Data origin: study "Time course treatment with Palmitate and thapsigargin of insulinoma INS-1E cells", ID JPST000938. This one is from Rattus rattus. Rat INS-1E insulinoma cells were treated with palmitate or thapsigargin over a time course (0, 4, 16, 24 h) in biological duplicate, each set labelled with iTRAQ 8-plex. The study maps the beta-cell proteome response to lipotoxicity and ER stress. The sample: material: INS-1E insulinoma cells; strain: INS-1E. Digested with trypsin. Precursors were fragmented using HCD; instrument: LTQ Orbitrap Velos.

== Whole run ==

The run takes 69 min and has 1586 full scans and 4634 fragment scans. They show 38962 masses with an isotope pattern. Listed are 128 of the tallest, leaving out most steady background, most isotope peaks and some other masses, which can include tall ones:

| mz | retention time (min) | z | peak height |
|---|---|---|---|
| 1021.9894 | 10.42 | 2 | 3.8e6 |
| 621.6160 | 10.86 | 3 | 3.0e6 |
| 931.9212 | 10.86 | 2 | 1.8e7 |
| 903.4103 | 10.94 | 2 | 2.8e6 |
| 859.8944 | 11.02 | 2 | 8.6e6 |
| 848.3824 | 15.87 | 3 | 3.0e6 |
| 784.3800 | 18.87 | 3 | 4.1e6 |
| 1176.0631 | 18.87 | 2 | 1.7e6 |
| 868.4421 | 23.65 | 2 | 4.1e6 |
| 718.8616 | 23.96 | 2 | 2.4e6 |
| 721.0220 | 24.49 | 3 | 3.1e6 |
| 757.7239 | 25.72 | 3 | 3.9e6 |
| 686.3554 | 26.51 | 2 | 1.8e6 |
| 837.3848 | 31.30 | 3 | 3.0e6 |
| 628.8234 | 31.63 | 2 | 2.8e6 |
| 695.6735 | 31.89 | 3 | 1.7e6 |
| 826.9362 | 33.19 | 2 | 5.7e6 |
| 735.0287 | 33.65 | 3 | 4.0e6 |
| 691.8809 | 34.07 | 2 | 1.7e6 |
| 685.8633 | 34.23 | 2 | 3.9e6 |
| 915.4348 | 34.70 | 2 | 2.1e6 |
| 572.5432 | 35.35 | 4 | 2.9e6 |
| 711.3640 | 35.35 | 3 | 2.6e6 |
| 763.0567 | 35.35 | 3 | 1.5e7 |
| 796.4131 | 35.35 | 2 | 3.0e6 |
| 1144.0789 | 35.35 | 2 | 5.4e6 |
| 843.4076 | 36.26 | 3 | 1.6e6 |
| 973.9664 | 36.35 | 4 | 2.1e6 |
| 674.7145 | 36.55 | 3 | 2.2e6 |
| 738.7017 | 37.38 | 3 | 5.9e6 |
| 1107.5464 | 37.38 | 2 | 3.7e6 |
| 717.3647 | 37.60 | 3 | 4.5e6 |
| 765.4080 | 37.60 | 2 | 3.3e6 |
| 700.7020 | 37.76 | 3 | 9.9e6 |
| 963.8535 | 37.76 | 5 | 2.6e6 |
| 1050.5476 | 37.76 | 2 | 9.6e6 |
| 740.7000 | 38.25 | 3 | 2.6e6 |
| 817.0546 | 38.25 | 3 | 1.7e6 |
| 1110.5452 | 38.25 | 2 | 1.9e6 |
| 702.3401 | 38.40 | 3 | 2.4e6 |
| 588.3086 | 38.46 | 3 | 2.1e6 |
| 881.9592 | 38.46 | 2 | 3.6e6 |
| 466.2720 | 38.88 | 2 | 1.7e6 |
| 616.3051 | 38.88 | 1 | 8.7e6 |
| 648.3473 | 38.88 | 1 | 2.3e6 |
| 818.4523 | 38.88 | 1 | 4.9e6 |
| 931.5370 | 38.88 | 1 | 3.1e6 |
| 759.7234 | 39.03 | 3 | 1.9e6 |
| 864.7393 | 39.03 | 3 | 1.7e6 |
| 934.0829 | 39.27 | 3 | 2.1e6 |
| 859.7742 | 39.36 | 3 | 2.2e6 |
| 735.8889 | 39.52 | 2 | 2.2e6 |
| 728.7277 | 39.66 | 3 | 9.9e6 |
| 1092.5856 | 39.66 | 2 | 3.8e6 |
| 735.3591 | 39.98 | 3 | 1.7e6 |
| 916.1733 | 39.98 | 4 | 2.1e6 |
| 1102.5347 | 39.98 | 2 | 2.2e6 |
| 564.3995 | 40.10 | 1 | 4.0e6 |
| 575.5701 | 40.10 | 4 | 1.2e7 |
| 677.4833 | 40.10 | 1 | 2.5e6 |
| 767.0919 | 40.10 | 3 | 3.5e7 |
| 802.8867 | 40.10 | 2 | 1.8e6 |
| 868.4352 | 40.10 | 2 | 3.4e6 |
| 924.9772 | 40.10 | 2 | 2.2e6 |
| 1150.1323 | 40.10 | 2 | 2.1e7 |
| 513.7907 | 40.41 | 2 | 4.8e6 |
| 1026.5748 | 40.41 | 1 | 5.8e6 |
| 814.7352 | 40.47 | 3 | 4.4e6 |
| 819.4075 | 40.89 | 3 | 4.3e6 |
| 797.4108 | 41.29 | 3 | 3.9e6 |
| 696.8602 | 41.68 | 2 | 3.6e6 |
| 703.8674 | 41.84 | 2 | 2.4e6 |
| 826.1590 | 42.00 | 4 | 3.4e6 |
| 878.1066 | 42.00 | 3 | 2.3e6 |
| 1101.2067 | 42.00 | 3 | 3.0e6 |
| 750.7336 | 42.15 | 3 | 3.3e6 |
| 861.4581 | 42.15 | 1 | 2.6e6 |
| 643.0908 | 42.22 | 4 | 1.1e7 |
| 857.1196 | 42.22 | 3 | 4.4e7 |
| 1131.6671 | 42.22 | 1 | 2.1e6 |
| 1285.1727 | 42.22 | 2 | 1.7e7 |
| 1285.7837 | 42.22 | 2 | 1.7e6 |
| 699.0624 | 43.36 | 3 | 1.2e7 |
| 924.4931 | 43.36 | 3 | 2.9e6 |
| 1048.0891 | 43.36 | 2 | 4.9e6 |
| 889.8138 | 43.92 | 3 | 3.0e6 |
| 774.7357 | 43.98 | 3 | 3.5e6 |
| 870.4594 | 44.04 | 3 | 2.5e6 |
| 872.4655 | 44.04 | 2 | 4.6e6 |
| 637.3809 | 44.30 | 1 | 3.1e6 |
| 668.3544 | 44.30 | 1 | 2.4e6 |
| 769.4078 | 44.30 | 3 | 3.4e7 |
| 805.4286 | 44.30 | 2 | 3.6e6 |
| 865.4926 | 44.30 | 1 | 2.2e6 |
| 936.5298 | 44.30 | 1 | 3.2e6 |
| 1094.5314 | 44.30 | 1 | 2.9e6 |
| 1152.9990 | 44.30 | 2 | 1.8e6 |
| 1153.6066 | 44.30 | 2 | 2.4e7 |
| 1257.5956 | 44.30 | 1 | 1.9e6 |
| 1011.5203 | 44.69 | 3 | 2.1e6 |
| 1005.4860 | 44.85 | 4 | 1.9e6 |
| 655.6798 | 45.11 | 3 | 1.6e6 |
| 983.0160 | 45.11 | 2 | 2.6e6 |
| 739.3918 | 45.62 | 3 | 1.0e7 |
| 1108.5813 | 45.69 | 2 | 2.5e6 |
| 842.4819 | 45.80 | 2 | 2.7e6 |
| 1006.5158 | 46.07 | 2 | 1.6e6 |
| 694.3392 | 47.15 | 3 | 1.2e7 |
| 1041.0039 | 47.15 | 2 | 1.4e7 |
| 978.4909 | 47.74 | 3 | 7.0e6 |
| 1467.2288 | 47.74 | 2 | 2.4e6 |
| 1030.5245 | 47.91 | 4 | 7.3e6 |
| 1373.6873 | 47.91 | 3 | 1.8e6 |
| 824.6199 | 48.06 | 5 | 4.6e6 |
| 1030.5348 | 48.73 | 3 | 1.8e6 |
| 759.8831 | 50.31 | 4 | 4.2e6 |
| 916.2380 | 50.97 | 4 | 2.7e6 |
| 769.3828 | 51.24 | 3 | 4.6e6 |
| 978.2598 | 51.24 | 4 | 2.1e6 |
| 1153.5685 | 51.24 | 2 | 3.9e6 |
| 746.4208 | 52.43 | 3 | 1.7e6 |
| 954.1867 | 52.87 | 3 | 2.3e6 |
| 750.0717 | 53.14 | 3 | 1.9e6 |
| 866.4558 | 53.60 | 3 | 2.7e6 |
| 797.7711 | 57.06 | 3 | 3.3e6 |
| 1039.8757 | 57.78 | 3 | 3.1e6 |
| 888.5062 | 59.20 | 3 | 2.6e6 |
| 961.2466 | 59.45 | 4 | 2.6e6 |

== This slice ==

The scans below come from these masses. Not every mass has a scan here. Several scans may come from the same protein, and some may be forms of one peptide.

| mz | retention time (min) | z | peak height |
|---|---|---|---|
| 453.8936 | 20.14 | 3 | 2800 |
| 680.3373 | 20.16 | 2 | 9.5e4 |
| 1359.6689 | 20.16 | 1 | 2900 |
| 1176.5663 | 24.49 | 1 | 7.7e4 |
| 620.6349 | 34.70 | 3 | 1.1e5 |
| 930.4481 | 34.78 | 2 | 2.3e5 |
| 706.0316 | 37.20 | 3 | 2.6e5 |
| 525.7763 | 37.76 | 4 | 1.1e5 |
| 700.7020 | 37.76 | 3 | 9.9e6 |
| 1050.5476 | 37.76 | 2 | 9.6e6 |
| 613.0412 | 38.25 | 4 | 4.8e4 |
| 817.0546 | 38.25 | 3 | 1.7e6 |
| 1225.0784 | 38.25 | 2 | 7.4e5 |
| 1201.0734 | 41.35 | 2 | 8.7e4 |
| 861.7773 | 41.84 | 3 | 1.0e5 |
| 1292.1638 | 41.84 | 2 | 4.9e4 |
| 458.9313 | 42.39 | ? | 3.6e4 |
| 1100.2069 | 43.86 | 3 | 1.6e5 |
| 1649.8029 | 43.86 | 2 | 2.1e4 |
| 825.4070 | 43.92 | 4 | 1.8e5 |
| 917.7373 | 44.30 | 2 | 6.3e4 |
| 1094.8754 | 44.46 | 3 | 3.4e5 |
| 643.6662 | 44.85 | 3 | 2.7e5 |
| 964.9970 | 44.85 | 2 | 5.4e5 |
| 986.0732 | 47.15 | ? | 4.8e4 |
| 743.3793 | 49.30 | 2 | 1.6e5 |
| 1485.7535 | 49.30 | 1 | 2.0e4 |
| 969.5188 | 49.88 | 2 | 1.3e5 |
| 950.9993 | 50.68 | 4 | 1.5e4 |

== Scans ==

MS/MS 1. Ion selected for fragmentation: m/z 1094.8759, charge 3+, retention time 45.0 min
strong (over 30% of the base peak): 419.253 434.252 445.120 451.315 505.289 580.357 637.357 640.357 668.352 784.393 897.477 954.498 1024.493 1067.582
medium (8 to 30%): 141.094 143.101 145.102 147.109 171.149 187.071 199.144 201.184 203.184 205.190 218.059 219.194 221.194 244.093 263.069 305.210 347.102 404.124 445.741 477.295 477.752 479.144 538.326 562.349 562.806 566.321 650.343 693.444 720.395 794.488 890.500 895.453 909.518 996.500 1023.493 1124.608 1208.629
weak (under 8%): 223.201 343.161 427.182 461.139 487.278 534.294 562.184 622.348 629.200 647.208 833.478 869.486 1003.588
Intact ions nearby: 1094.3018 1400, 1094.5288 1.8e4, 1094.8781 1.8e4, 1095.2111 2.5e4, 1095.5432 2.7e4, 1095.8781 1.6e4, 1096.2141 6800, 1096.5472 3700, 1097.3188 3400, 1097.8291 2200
Peptide call: (+304.21)-NFAM(+15.99)IGLGC(+57.02)GEGGEVVVTDM(+15.99)DTIEK(+304.21)
Assignment confidence: about even
Alternative assignments: (+304.21)-NFAM(+15.99)IGLGC(+57.02)GEGGEITVTDMDTIEK(+304.21), about even
Different peptides fit this precursor.
Assignments (best match): 451.315 = y_1, 580.357 = y_2, 693.444 = y_3, 794.488 = y_4, 909.518 = y_5, 419.253 = b_1, 566.321 = b_2, 637.357 = b_3, 784.393 = b_4, 897.477 = b_5, 954.498 = b_6, 1067.582 = b_7, 1124.608 = b_8, 562.349 = y_2-H2O, 1208.629 = y_8-CH4SO, 720.395 = b_4-CH4SO, 833.478 = b_5-CH4SO, 890.500 = b_6-CH4SO, 1003.588 = b_7-CH4SO, 538.326 = a_2, 869.486 = a_5, 244.093 = int. GEG, 343.161 = int. GGEV, 347.102 = int. C(+57.02)GE, 404.124 = int. GC(+57.02)GE, 479.144 = int. TDM(+15.99)D, 305.210 = intact tag

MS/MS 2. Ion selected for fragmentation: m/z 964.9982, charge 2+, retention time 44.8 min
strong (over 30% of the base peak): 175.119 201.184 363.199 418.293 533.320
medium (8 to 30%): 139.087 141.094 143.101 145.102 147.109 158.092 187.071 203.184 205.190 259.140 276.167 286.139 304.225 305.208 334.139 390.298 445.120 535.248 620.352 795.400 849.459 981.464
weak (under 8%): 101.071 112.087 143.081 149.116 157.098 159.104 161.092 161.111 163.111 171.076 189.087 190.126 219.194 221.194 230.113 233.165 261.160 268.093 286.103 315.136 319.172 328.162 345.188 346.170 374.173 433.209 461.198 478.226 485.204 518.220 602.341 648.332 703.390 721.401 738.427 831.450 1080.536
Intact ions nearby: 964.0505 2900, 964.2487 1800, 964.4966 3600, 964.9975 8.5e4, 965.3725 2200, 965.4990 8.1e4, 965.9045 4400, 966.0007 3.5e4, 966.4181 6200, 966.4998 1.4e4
Peptide call: (+304.21)-LDSTQVGEFLGDSTR
Assignment confidence: almost certain
Assignments: 175.119 = y_1, 276.167 = y_2, 363.199 = y_3, 478.226 = y_4, 535.248 = y_5, 648.332 = y_6, 795.400 = y_7, 981.464 = y_9, 1080.536 = y_10, 418.293 = b_1, 533.320 = b_2, 620.352 = b_3, 721.401 = b_4, 849.459 = b_5, 158.092 = y_1-NH3, 259.140 = y_2-NH3, 345.188 = y_3-H2O, 346.170 = y_3-NH3, 461.198 = y_4-NH3, 518.220 = y_5-NH3, 602.341 = b_3-H2O, 703.390 = b_4-H2O, 831.450 = b_5-H2O, 390.298 = a_1, 157.098 = int. VG, 161.092 = int. ST-CO, 171.076 = int. ST-H2O, 187.071 = int. GE, 189.087 = int. ST, 230.113 = int. TQ, 233.165 = int. FL-CO, 261.160 = int. FL, 286.139 = int. VGE, 334.139 = int. GEF, 433.209 = int. VGEF, 101.071 = immonium Q, 112.087 = immonium R-NH3, 305.208 = intact tag

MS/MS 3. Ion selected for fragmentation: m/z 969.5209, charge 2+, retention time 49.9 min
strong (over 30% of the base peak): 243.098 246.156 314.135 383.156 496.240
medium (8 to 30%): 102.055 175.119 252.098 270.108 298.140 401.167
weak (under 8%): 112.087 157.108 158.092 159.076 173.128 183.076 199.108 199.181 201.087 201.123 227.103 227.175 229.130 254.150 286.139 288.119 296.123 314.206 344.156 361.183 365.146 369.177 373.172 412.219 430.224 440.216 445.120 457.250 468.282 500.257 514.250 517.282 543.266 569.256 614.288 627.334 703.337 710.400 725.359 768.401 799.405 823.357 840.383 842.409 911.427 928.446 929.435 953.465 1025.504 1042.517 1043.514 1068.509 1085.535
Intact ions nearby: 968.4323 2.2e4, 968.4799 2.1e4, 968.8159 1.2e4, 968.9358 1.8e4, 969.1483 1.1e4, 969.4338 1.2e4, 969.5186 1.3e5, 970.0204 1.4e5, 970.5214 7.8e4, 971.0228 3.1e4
Peptide call: (+42.01)-AEASLLLLPEAAAERDAR
Assignment confidence: almost certain
Assignments: 175.119 = y_1, 246.156 = y_2, 361.183 = y_3, 517.282 = y_4, 1085.535 = y_10, 543.266 = y_10²⁺, 243.098 = b_2, 314.135 = b_3, 401.167 = b_4, 514.250 = b_5, 627.334 = b_6, 157.108 = y_1-H2O, 158.092 = y_1-NH3, 229.130 = y_2-NH3, 344.156 = y_3-NH3, 500.257 = y_4-NH3, 842.409 = y_8-NH3, 1068.509 = y_10-NH3, 296.123 = b_3-H2O, 383.156 = b_4-H2O, 496.240 = b_5-H2O, 286.139 = a_3, 373.172 = a_4, 159.076 = int. AS, 173.128 = int. SL-CO, 183.076 = int. EA-H2O, 199.108 = int. PE-CO, 199.181 = int. LL-CO, 201.087 = int. EA, 201.123 = int. SL, 227.103 = int. PE, 227.175 = int. LL, 270.108 = int. EAS-H2O, 288.119 = int. EAS, 298.140 = int. PEA, 314.206 = int. SLL, 369.177 = int. PEAA, 440.216 = int. PEAAA, 569.256 = int. PEAAAE, 102.055 = immonium E, 112.087 = immonium R-NH3

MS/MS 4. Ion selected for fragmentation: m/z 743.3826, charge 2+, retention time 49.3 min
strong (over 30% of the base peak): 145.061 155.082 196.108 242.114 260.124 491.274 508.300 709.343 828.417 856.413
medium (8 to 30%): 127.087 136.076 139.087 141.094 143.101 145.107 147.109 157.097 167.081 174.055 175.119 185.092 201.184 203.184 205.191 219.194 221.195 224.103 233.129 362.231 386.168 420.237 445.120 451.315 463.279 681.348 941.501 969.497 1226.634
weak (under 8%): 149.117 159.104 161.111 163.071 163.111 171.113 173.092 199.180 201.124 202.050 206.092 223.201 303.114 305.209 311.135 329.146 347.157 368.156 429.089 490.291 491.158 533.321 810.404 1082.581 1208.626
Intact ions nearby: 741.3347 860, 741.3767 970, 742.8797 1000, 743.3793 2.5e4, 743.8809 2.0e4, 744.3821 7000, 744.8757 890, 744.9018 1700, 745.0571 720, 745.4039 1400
Peptide call: (+304.21)-GEW(+31.99)FLLGSPGS
Assignment confidence: highly likely
Assignments: 163.071 = y_2, 260.124 = y_3, 347.157 = y_4, 362.231 = b_1, 491.274 = b_2, 709.343 = b_3, 856.413 = b_4, 969.497 = b_5, 1082.581 = b_6, 1226.634 = b_8, 145.061 = y_2-H2O, 242.114 = y_3-H2O, 329.146 = y_4-H2O, 386.168 = y_5-H2O, 1208.626 = b_8-H2O, 463.279 = a_2, 681.348 = a_3, 828.417 = a_4, 941.501 = a_5, 127.087 = int. PG-CO, 155.082 = int. PG, 157.097 = int. SP-CO, 167.081 = int. SP-H2O, 171.113 = int. LG, 185.092 = int. SP, 305.209 = intact tag

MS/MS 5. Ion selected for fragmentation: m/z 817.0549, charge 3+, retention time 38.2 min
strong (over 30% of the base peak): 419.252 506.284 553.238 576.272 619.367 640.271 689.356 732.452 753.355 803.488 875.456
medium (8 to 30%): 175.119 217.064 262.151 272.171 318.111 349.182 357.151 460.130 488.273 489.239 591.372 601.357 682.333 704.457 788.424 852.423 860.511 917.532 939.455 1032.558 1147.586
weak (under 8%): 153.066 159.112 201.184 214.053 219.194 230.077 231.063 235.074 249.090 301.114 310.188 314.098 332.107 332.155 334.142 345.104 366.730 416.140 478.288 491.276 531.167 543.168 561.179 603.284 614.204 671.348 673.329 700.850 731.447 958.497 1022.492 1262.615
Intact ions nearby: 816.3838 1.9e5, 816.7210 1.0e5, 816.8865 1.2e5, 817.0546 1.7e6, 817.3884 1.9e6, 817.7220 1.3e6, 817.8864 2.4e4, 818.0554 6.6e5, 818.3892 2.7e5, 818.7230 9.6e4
Peptide call: (+304.21)-NSLLAGGDDDTM(+15.99)SVISGM(+15.99)SSR
Assignment confidence: almost certain
Assignments: 175.119 = y_1, 262.151 = y_2, 349.182 = y_3, 553.238 = y_5, 640.271 = y_6, 753.355 = y_7, 852.423 = y_8, 939.455 = y_9, 419.252 = b_1, 506.284 = b_2, 619.367 = b_3, 732.452 = b_4, 803.488 = b_5, 860.511 = b_6, 917.532 = b_7, 1032.558 = b_8, 1147.586 = b_9, 1262.615 = b_10, 332.155 = y_3-NH3, 489.239 = y_5-CH4SO, 576.272 = y_6-CH4SO, 689.356 = y_7-CH4SO, 788.424 = y_8-CH4SO, 875.456 = y_9-CH4SO, 1022.492 = y_10-CH4SO, 488.273 = b_2-H2O, 601.357 = b_3-H2O, 478.288 = a_2, 591.372 = a_3, 704.457 = a_4, 217.064 = int. M(+15.99)S-H2O, 230.077 = int. GGD, 231.063 = int. DD, 235.074 = int. M(+15.99)S, 249.090 = int. TM(+15.99), 301.114 = int. AGGD, 314.098 = int. DDT-H2O, 332.107 = int. DDT, 334.142 = int. M(+15.99)SV, 345.104 = int. GGDD

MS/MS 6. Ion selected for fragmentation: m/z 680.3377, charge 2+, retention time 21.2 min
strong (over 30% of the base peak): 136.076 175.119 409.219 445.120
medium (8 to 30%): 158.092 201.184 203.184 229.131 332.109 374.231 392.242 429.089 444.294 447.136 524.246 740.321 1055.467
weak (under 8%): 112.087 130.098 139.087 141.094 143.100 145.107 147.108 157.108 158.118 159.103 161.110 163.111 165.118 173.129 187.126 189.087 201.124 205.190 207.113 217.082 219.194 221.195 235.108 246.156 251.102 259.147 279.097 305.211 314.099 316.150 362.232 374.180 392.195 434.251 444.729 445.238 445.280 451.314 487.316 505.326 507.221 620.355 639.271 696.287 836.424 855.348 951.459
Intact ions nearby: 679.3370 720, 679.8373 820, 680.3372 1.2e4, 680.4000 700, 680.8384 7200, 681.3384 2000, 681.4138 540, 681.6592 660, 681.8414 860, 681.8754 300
Peptide call: (+304.21)-SIDTDDYAR
Assignment confidence: almost certain
Assignments: 175.119 = y_1, 246.156 = y_2, 409.219 = y_3, 524.246 = y_4, 639.271 = y_5, 740.321 = y_6, 855.348 = y_7, 392.242 = b_1, 505.326 = b_2, 620.355 = b_3, 836.424 = b_5, 951.459 = b_6, 157.108 = y_1-H2O, 158.092 = y_1-NH3, 229.131 = y_2-NH3, 392.195 = y_3-NH3, 507.221 = y_4-NH3, 487.316 = b_2-H2O, 189.087 = int. DT-CO, 207.113 = int. YA-CO, 217.082 = int. DT, 235.108 = int. YA, 251.102 = int. DY-CO, 279.097 = int. DY, 314.099 = int. DTD-H2O, 332.109 = int. DTD, 447.136 = int. DTDD, 112.087 = immonium R-NH3, 136.076 = immonium Y, 305.211 = intact tag

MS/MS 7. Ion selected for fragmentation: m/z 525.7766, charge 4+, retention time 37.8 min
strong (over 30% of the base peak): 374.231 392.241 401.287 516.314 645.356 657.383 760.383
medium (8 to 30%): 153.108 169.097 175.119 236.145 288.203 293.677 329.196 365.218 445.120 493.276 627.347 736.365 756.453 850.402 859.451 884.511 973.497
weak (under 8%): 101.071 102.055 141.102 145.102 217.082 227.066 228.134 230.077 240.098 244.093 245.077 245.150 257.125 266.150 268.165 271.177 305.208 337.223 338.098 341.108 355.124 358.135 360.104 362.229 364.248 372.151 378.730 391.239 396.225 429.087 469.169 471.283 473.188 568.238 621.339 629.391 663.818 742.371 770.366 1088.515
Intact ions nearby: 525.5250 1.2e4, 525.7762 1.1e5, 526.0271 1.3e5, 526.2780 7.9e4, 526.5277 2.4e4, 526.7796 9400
Peptide call: (+304.21)-SPPAVQQDNVDEDLIR
Assignment confidence: almost certain
Assignments: 175.119 = y_1, 288.203 = y_2, 401.287 = y_3, 516.314 = y_4, 645.356 = y_5, 760.383 = y_6, 859.451 = y_7, 973.497 = y_8, 1088.515 = y_9, 392.241 = b_1, 657.383 = b_4, 756.453 = b_5, 884.511 = b_6, 271.177 = y_2-NH3, 627.347 = y_5-H2O, 742.371 = y_6-H2O, 663.818 = y_11-H2O²⁺, 471.283 = b_2-H2O, 364.248 = a_1, 629.391 = a_4, 141.102 = int. PA-CO, 169.097 = int. PA, 217.082 = int. DE-CO, 227.066 = int. DE-H2O, 228.134 = int. VQ, 230.077 = int. DN, 244.093 = int. QD, 245.077 = int. DE, 257.125 = int. QQ, 266.150 = int. PPA, 268.165 = int. PAV, 358.135 = int. QDN, 360.104 = int. DED, 365.218 = int. PPAV, 372.151 = int. QQD, 396.225 = int. PAVQ, 473.188 = int. DEDL, 493.276 = int. PPAVQ, 621.339 = int. PPAVQQ, 101.071 = immonium Q, 102.055 = immonium E, 305.208 = intact tag

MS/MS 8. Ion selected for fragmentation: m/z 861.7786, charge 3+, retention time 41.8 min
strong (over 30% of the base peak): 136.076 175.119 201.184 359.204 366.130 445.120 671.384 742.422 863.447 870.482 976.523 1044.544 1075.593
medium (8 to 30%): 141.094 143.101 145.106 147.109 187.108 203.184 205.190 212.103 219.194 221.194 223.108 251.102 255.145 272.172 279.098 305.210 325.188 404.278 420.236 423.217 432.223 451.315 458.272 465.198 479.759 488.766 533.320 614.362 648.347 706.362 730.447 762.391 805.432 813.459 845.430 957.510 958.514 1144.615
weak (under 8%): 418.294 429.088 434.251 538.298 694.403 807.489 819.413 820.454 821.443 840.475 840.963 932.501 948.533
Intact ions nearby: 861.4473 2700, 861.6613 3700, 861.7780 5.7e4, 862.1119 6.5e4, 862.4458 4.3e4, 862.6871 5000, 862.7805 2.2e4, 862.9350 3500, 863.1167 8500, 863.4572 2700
Peptide call: (+304.21)-VEDNTLVSYDVSSGAAGGVVSPR
Assignment confidence: almost certain
Assignments: 175.119 = y_1, 272.172 = y_2, 359.204 = y_3, 458.272 = y_4, 614.362 = y_6, 671.384 = y_7, 742.422 = y_8, 813.459 = y_9, 870.482 = y_10, 957.510 = y_11, 1044.544 = y_12, 404.278 = b_1, 533.320 = b_2, 648.347 = b_3, 762.391 = b_4, 863.447 = b_5, 976.523 = b_6, 1075.593 = b_7, 255.145 = y_2-NH3, 845.430 = b_5-H2O, 958.514 = b_6-H2O, 1144.615 = b_8-H2O, 948.533 = a_6, 187.108 = int. VS, 223.108 = int. SY-CO, 251.102 = int. SY, 279.098 = int. YD, 366.130 = int. SYD, 465.198 = int. VSYD, 136.076 = immonium Y, 305.210 = intact tag

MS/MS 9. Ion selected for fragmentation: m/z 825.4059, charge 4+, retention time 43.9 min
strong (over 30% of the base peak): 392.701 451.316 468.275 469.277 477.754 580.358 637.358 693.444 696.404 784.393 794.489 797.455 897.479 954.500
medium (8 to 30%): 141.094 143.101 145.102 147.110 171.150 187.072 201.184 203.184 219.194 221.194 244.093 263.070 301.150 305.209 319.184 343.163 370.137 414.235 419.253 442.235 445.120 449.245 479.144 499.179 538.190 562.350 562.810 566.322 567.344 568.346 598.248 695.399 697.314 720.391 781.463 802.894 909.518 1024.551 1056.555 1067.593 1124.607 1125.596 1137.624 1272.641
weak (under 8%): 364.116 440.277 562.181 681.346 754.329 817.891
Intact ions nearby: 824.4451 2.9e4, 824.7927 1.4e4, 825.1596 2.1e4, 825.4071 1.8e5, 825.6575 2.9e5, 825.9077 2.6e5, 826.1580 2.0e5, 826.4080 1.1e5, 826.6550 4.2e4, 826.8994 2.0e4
Peptide call: (+304.21)-NFAM(+15.99)IGLGC(+57.02)GEGGEITVTDM(+15.99)DTIEK(+304.21)
Assignment confidence: almost certain
Assignments: 451.316 = y_1, 580.358 = y_2, 693.444 = y_3, 794.489 = y_4, 909.518 = y_5, 1056.555 = y_6, 1272.641 = y_8, 419.253 = b_1, 566.322 = b_2, 637.358 = b_3, 784.393 = b_4, 897.479 = b_5, 954.500 = b_6, 1067.593 = b_7, 1124.607 = b_8, 562.350 = y_2-H2O, 720.391 = b_4-CH4SO, 187.072 = int. GE, 244.093 = int. GEG, 263.070 = int. DM(+15.99), 364.116 = int. TDM(+15.99), 479.144 = int. TDM(+15.99)D, 305.209 = intact tag, 1125.596 = b_8 iso1

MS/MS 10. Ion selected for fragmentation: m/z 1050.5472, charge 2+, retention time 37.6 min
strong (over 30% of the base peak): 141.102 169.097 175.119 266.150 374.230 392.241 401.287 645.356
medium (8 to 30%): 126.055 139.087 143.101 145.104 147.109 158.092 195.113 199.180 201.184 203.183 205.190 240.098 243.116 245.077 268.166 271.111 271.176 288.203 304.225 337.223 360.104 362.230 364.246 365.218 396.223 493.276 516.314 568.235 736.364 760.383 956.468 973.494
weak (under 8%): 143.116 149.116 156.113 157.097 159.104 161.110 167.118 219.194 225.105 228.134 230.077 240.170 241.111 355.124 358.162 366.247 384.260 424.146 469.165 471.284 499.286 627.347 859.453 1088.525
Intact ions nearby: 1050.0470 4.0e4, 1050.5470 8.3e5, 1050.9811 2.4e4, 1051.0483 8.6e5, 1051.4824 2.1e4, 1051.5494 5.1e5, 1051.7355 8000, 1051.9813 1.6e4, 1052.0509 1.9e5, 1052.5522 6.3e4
Same neutral mass as scan 7, in a different charge state and at about the same time. Recurring here: scan 7's y_2, y_3, y_4, y_5, y_6, y_7, y_8 and y_9.
Peptide call: (+304.21)-SPPAVQQDNVDEDLIR
Assignment confidence: almost certain
Assignments: 175.119 = y_1, 288.203 = y_2, 401.287 = y_3, 516.314 = y_4, 645.356 = y_5, 760.383 = y_6, 859.453 = y_7, 973.494 = y_8, 1088.525 = y_9, 392.241 = b_1, 158.092 = y_1-NH3, 271.176 = y_2-NH3, 384.260 = y_3-NH3, 499.286 = y_4-NH3, 627.347 = y_5-H2O, 956.468 = y_8-NH3, 471.284 = b_2-H2O, 364.246 = a_1, 141.102 = int. PA-CO, 167.118 = int. PP-CO, 169.097 = int. PA, 195.113 = int. PP, 228.134 = int. VQ, 230.077 = int. DN, 245.077 = int. DE, 266.150 = int. PPA, 268.166 = int. PAV, 358.162 = int. EDL, 360.104 = int. DED, 365.218 = int. PPAV, 396.223 = int. PAVQ, 493.276 = int. PPAVQ

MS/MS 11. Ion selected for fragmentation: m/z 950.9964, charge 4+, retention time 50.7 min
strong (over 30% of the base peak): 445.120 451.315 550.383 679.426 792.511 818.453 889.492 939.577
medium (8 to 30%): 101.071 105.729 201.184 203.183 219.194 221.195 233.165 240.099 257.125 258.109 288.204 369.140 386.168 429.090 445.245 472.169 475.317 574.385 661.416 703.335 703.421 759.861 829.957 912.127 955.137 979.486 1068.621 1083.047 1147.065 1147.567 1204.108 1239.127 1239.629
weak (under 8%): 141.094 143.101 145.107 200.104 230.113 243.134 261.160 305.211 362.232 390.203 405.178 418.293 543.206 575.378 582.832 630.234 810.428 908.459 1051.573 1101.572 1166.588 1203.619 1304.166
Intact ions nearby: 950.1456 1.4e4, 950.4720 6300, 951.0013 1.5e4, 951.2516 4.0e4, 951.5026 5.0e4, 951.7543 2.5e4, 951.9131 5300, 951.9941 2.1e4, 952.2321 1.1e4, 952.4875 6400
Peptide call: (+304.21)-GLVEDAPDGSDASPLVHQAELAQQEFLEVK(+304.21)
Assignment confidence: almost certain
Assignments: 451.315 = y_1, 550.383 = y_2, 679.426 = y_3, 792.511 = y_4, 939.577 = y_5, 1068.621 = y_6, 362.232 = b_1, 475.317 = b_2, 574.385 = b_3, 703.421 = b_4, 818.453 = b_5, 889.492 = b_6, 1101.572 = b_8, 1147.065 = b_20²⁺, 1203.619 = b_21²⁺, 1239.127 = b_22²⁺, 661.416 = y_3-H2O, 200.104 = int. QA, 230.113 = int. QE-CO, 233.165 = int. FL-CO, 240.099 = int. QE-H2O, 243.134 = int. EL, 257.125 = int. QQ, 258.109 = int. QE, 261.160 = int. FL, 386.168 = int. QQE, 390.203 = int. EFL, 405.178 = int. QEF, 472.169 = int. PDGSD, 543.206 = int. PDGSDA, 101.071 = immonium Q, 305.211 = intact tag, 575.378 = b_3 iso1, 1147.567 = b_20²⁺ iso1, 1239.629 = b_22²⁺ iso1

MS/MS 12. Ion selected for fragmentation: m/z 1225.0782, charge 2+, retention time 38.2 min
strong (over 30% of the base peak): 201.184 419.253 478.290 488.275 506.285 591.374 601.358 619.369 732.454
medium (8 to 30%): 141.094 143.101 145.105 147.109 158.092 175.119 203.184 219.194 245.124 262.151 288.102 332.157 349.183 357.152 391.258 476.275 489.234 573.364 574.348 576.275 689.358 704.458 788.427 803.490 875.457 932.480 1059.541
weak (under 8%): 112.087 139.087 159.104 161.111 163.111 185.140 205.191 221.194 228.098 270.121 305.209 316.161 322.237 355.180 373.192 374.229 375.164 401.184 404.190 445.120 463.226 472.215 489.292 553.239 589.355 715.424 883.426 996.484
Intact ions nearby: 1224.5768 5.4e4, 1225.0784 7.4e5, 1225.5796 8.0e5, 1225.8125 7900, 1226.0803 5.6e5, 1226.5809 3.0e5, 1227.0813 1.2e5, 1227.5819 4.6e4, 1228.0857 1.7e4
The same neutral mass as scan 5, in a different charge state and at about the same time. Recurring here: scan 5's b_2, b_3, b_4, b_5, y_1, y_2, y_3 and y_5.
Peptide call: (+304.21)-NSLLAGGDDDTM(+15.99)SVISGM(+15.99)SSR
Assignment confidence: highly likely
Assignments: 175.119 = y_1, 262.151 = y_2, 349.183 = y_3, 553.239 = y_5, 419.253 = b_1, 506.285 = b_2, 619.369 = b_3, 732.454 = b_4, 803.490 = b_5, 158.092 = y_1-NH3, 245.124 = y_2-NH3, 332.157 = y_3-NH3, 489.234 = y_5-CH4SO, 576.275 = y_6-CH4SO, 689.358 = y_7-CH4SO, 788.427 = y_8-CH4SO, 875.457 = y_9-CH4SO, 488.275 = b_2-H2O, 601.358 = b_3-H2O, 715.424 = b_4-NH3, 391.258 = a_1, 478.290 = a_2, 591.374 = a_3, 704.458 = a_4, 112.087 = immonium R-NH3, 305.209 = intact tag

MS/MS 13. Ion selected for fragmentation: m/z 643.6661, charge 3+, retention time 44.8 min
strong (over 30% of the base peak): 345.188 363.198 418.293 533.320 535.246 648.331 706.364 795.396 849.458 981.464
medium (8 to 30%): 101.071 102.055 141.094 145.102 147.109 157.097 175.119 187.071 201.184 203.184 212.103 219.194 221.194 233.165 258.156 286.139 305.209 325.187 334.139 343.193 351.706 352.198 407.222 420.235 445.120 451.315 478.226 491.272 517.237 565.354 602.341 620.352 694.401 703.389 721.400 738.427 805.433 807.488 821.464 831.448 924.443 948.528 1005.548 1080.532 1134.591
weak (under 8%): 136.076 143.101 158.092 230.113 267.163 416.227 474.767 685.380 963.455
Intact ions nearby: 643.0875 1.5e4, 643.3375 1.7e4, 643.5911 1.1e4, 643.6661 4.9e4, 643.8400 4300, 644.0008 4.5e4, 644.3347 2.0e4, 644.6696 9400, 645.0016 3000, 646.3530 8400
Same neutral mass as scan 2, in a different charge state and at about the same time. Shared peaks include scan 2's y_1, y_3, y_4, y_5, y_6, y_7, y_9 and y_10.
Peptide call: (+304.21)-LDSTQVGEFLGDSTR
Assignment confidence: almost certain
Assignments: 175.119 = y_1, 363.198 = y_3, 478.226 = y_4, 535.246 = y_5, 648.331 = y_6, 795.396 = y_7, 924.443 = y_8, 981.464 = y_9, 1080.532 = y_10, 418.293 = b_1, 533.320 = b_2, 620.352 = b_3, 721.400 = b_4, 849.458 = b_5, 948.528 = b_6, 1005.548 = b_7, 1134.591 = b_8, 158.092 = y_1-NH3, 258.156 = y_2-H2O, 345.188 = y_3-H2O, 517.237 = y_5-H2O, 963.455 = y_9-H2O, 602.341 = b_3-H2O, 703.389 = b_4-H2O, 831.448 = b_5-H2O, 821.464 = a_5, 157.097 = int. VG, 187.071 = int. GE, 212.103 = int. TQ-H2O, 230.113 = int. TQ, 286.139 = int. VGE, 334.139 = int. GEF, 101.071 = immonium Q, 102.055 = immonium E, 305.209 = intact tag

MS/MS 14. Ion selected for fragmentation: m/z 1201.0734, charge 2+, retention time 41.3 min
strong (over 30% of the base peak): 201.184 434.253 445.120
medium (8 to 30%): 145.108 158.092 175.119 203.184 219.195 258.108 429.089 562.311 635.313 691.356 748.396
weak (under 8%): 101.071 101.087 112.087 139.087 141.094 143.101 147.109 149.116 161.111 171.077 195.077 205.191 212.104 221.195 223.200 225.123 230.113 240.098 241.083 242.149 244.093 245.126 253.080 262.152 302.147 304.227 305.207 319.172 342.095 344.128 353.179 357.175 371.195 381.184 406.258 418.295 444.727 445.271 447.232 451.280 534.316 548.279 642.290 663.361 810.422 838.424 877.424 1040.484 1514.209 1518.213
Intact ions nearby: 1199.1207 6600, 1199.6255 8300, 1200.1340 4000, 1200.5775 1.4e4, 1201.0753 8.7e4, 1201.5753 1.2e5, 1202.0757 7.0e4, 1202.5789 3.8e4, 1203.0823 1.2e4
Peptide call: (+304.21)-EQEFSDNELQELSTQGSR
Assignment confidence: almost certain
Assignments: 175.119 = y_1, 262.152 = y_2, 319.172 = y_3, 447.232 = y_4, 548.279 = y_5, 635.313 = y_6, 748.396 = y_7, 434.253 = b_1, 562.311 = b_2, 691.356 = b_3, 838.424 = b_4, 1040.484 = b_6, 158.092 = y_1-NH3, 245.126 = y_2-NH3, 302.147 = y_3-NH3, 406.258 = a_1, 534.316 = a_2, 663.361 = a_3, 810.422 = a_4, 353.179 = int. ELQ-H2O, 357.175 = int. NEL, 371.195 = int. ELQ, 101.071 = immonium Q, 112.087 = immonium R-NH3

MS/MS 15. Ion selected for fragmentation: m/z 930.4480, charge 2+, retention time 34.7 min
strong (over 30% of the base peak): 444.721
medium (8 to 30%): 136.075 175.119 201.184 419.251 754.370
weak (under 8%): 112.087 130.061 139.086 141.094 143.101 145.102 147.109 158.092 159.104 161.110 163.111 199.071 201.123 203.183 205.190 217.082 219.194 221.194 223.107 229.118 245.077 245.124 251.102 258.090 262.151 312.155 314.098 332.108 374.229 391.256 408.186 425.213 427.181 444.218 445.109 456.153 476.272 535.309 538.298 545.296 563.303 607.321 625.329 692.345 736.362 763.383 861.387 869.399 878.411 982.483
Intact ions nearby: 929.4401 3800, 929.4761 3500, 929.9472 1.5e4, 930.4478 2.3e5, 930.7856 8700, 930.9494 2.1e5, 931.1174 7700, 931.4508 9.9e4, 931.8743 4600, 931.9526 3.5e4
Peptide call: (+304.21)-NGSEADIDESLYSR
Assignment confidence: almost certain
Assignments: 175.119 = y_1, 262.151 = y_2, 425.213 = y_3, 538.298 = y_4, 625.329 = y_5, 754.370 = y_6, 869.399 = y_7, 982.483 = y_8, 419.251 = b_1, 476.272 = b_2, 563.303 = b_3, 692.345 = b_4, 763.383 = b_5, 878.411 = b_6, 158.092 = y_1-NH3, 245.124 = y_2-NH3, 408.186 = y_3-NH3, 607.321 = y_5-H2O, 736.362 = y_6-H2O, 545.296 = b_3-H2O, 861.387 = b_6-NH3, 391.256 = a_1, 535.309 = a_3, 314.098 = int. DES-H2O, 332.108 = int. DES, 112.087 = immonium R-NH3, 136.075 = immonium Y

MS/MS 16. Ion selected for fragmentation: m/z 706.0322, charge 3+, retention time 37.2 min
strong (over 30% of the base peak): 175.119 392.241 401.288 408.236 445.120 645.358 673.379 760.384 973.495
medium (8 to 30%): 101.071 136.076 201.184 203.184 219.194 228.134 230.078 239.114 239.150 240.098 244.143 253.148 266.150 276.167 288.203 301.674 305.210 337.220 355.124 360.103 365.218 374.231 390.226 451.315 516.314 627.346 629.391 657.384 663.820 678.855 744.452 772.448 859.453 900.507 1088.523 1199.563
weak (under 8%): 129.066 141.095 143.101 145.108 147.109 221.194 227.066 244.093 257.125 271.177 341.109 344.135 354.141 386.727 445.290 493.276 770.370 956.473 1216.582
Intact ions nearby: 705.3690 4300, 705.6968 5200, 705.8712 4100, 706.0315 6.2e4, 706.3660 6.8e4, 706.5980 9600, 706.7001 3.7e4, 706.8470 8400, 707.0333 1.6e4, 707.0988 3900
Relative to scan 10, the neutral mass is about 15.99 Da heavier. Shared peaks include scan 10's y_2, y_3, y_4, y_5, y_6, y_7, y_8 and y_9.
Peptide call: (+304.21)-SP(+15.99)PAVQQDNVDEDLIR
Assignment confidence: about even
Alternative assignments: (+304.21)-SPP(+15.99)AVQQDNVDEDLIR, less likely
Same sequence; the site is what is uncertain.
Assignments (best match): 175.119 = y_1, 288.203 = y_2, 401.288 = y_3, 516.314 = y_4, 645.358 = y_5, 760.384 = y_6, 859.453 = y_7, 973.495 = y_8, 1088.523 = y_9, 1216.582 = y_10, 392.241 = b_1, 673.379 = b_4, 772.448 = b_5, 900.507 = b_6, 271.177 = y_2-NH3, 627.346 = y_5-H2O, 956.473 = y_8-NH3, 1199.563 = y_10-NH3, 663.820 = y_11-H2O²⁺, 744.452 = a_5, 228.134 = int. VQ, 230.078 = int. DN, 244.093 = int. QD, 257.125 = int. QQ, 360.103 = int. DED, 101.071 = immonium Q, 305.210 = intact tag

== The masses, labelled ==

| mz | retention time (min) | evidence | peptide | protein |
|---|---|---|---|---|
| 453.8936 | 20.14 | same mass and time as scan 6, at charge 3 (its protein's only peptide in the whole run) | (+304.21)-SIDTDDYAR | Herc2 (rests on one peptide) |
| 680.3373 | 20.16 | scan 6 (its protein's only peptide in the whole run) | (+304.21)-SIDTDDYAR | Herc2 (rests on one peptide) |
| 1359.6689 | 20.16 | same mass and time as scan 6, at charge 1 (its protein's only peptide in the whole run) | (+304.21)-SIDTDDYAR | Herc2 (rests on one peptide) |
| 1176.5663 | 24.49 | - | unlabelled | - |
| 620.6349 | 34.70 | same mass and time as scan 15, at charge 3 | (+304.21)-NGSEADIDESLYSR | Uba1 |
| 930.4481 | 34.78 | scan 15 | (+304.21)-NGSEADIDESLYSR | Uba1 |
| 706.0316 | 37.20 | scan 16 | (+304.21)-SP(+15.99)PAVQQDNVDEDLIR (uncertain) | Uba1, if the peptide is right |
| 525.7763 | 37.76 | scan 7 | (+304.21)-SPPAVQQDNVDEDLIR | Uba1 |
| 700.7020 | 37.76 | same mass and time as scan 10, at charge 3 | (+304.21)-SPPAVQQDNVDEDLIR | Uba1 |
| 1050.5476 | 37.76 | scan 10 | (+304.21)-SPPAVQQDNVDEDLIR | Uba1 |
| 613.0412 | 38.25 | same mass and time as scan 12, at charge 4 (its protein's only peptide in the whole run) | (+304.21)-NSLLAGGDDDTM(+15.99)SVISGM(+15.99)SSR | Stag2 (rests on one peptide) |
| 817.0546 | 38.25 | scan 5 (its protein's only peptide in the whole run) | (+304.21)-NSLLAGGDDDTM(+15.99)SVISGM(+15.99)SSR | Stag2 (rests on one peptide) |
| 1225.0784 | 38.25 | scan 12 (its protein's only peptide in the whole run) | (+304.21)-NSLLAGGDDDTM(+15.99)SVISGM(+15.99)SSR | Stag2 (rests on one peptide) |
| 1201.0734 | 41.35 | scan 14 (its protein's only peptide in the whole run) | (+304.21)-EQEFSDNELQELSTQGSR | Clu (rests on one peptide) |
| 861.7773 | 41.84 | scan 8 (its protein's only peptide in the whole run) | (+304.21)-VEDNTLVSYDVSSGAAGGVVSPR | Stard3 (rests on one peptide) |
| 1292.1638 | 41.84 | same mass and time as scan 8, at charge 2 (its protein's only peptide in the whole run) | (+304.21)-VEDNTLVSYDVSSGAAGGVVSPR | Stard3 (rests on one peptide) |
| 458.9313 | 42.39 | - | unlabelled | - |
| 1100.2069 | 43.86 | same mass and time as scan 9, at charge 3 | (+304.21)-NFAM(+15.99)IGLGC(+57.02)GEGGEITVTDM(+15.99)DTIEK(+304.21) | a variant or close relative of Uba1 |
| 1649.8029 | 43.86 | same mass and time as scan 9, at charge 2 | (+304.21)-NFAM(+15.99)IGLGC(+57.02)GEGGEITVTDM(+15.99)DTIEK(+304.21) | a variant or close relative of Uba1 |
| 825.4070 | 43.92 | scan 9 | (+304.21)-NFAM(+15.99)IGLGC(+57.02)GEGGEITVTDM(+15.99)DTIEK(+304.21) | a variant or close relative of Uba1 |
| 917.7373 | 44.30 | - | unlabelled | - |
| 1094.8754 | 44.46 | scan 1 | (+304.21)-NFAM(+15.99)IGLGC(+57.02)GEGGEVVVTDM(+15.99)DTIEK(+304.21) (only a guess) | Uba1, if the peptide is right |
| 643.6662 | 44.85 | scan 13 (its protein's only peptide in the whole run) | (+304.21)-LDSTQVGEFLGDSTR | Arfgef2 (rests on one peptide) |
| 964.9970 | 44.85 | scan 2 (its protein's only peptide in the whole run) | (+304.21)-LDSTQVGEFLGDSTR | Arfgef2 (rests on one peptide) |
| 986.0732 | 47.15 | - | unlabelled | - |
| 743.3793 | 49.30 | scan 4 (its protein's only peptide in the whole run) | (+304.21)-GEW(+31.99)FLLGSPGS | Mms19 (rests on one peptide) |
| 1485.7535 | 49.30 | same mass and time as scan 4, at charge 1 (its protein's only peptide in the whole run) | (+304.21)-GEW(+31.99)FLLGSPGS | Mms19 (rests on one peptide) |
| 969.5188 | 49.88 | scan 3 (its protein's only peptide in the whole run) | (+42.01)-AEASLLLLPEAAAERDAR | Cog3 (rests on one peptide) |
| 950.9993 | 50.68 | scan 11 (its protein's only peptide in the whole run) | (+304.21)-GLVEDAPDGSDASPLVHQAELAQQEFLEVK(+304.21) | Macf1 (rests on one peptide) |

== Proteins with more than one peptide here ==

- Scans 7, 9, 10 and 15: 3 peptides of Ubiquitin-like modifier-activating enzyme 1 (Uba1, Q5U300, Rattus norvegicus) or of its close relatives. Scans 1 and 16 may belong here too.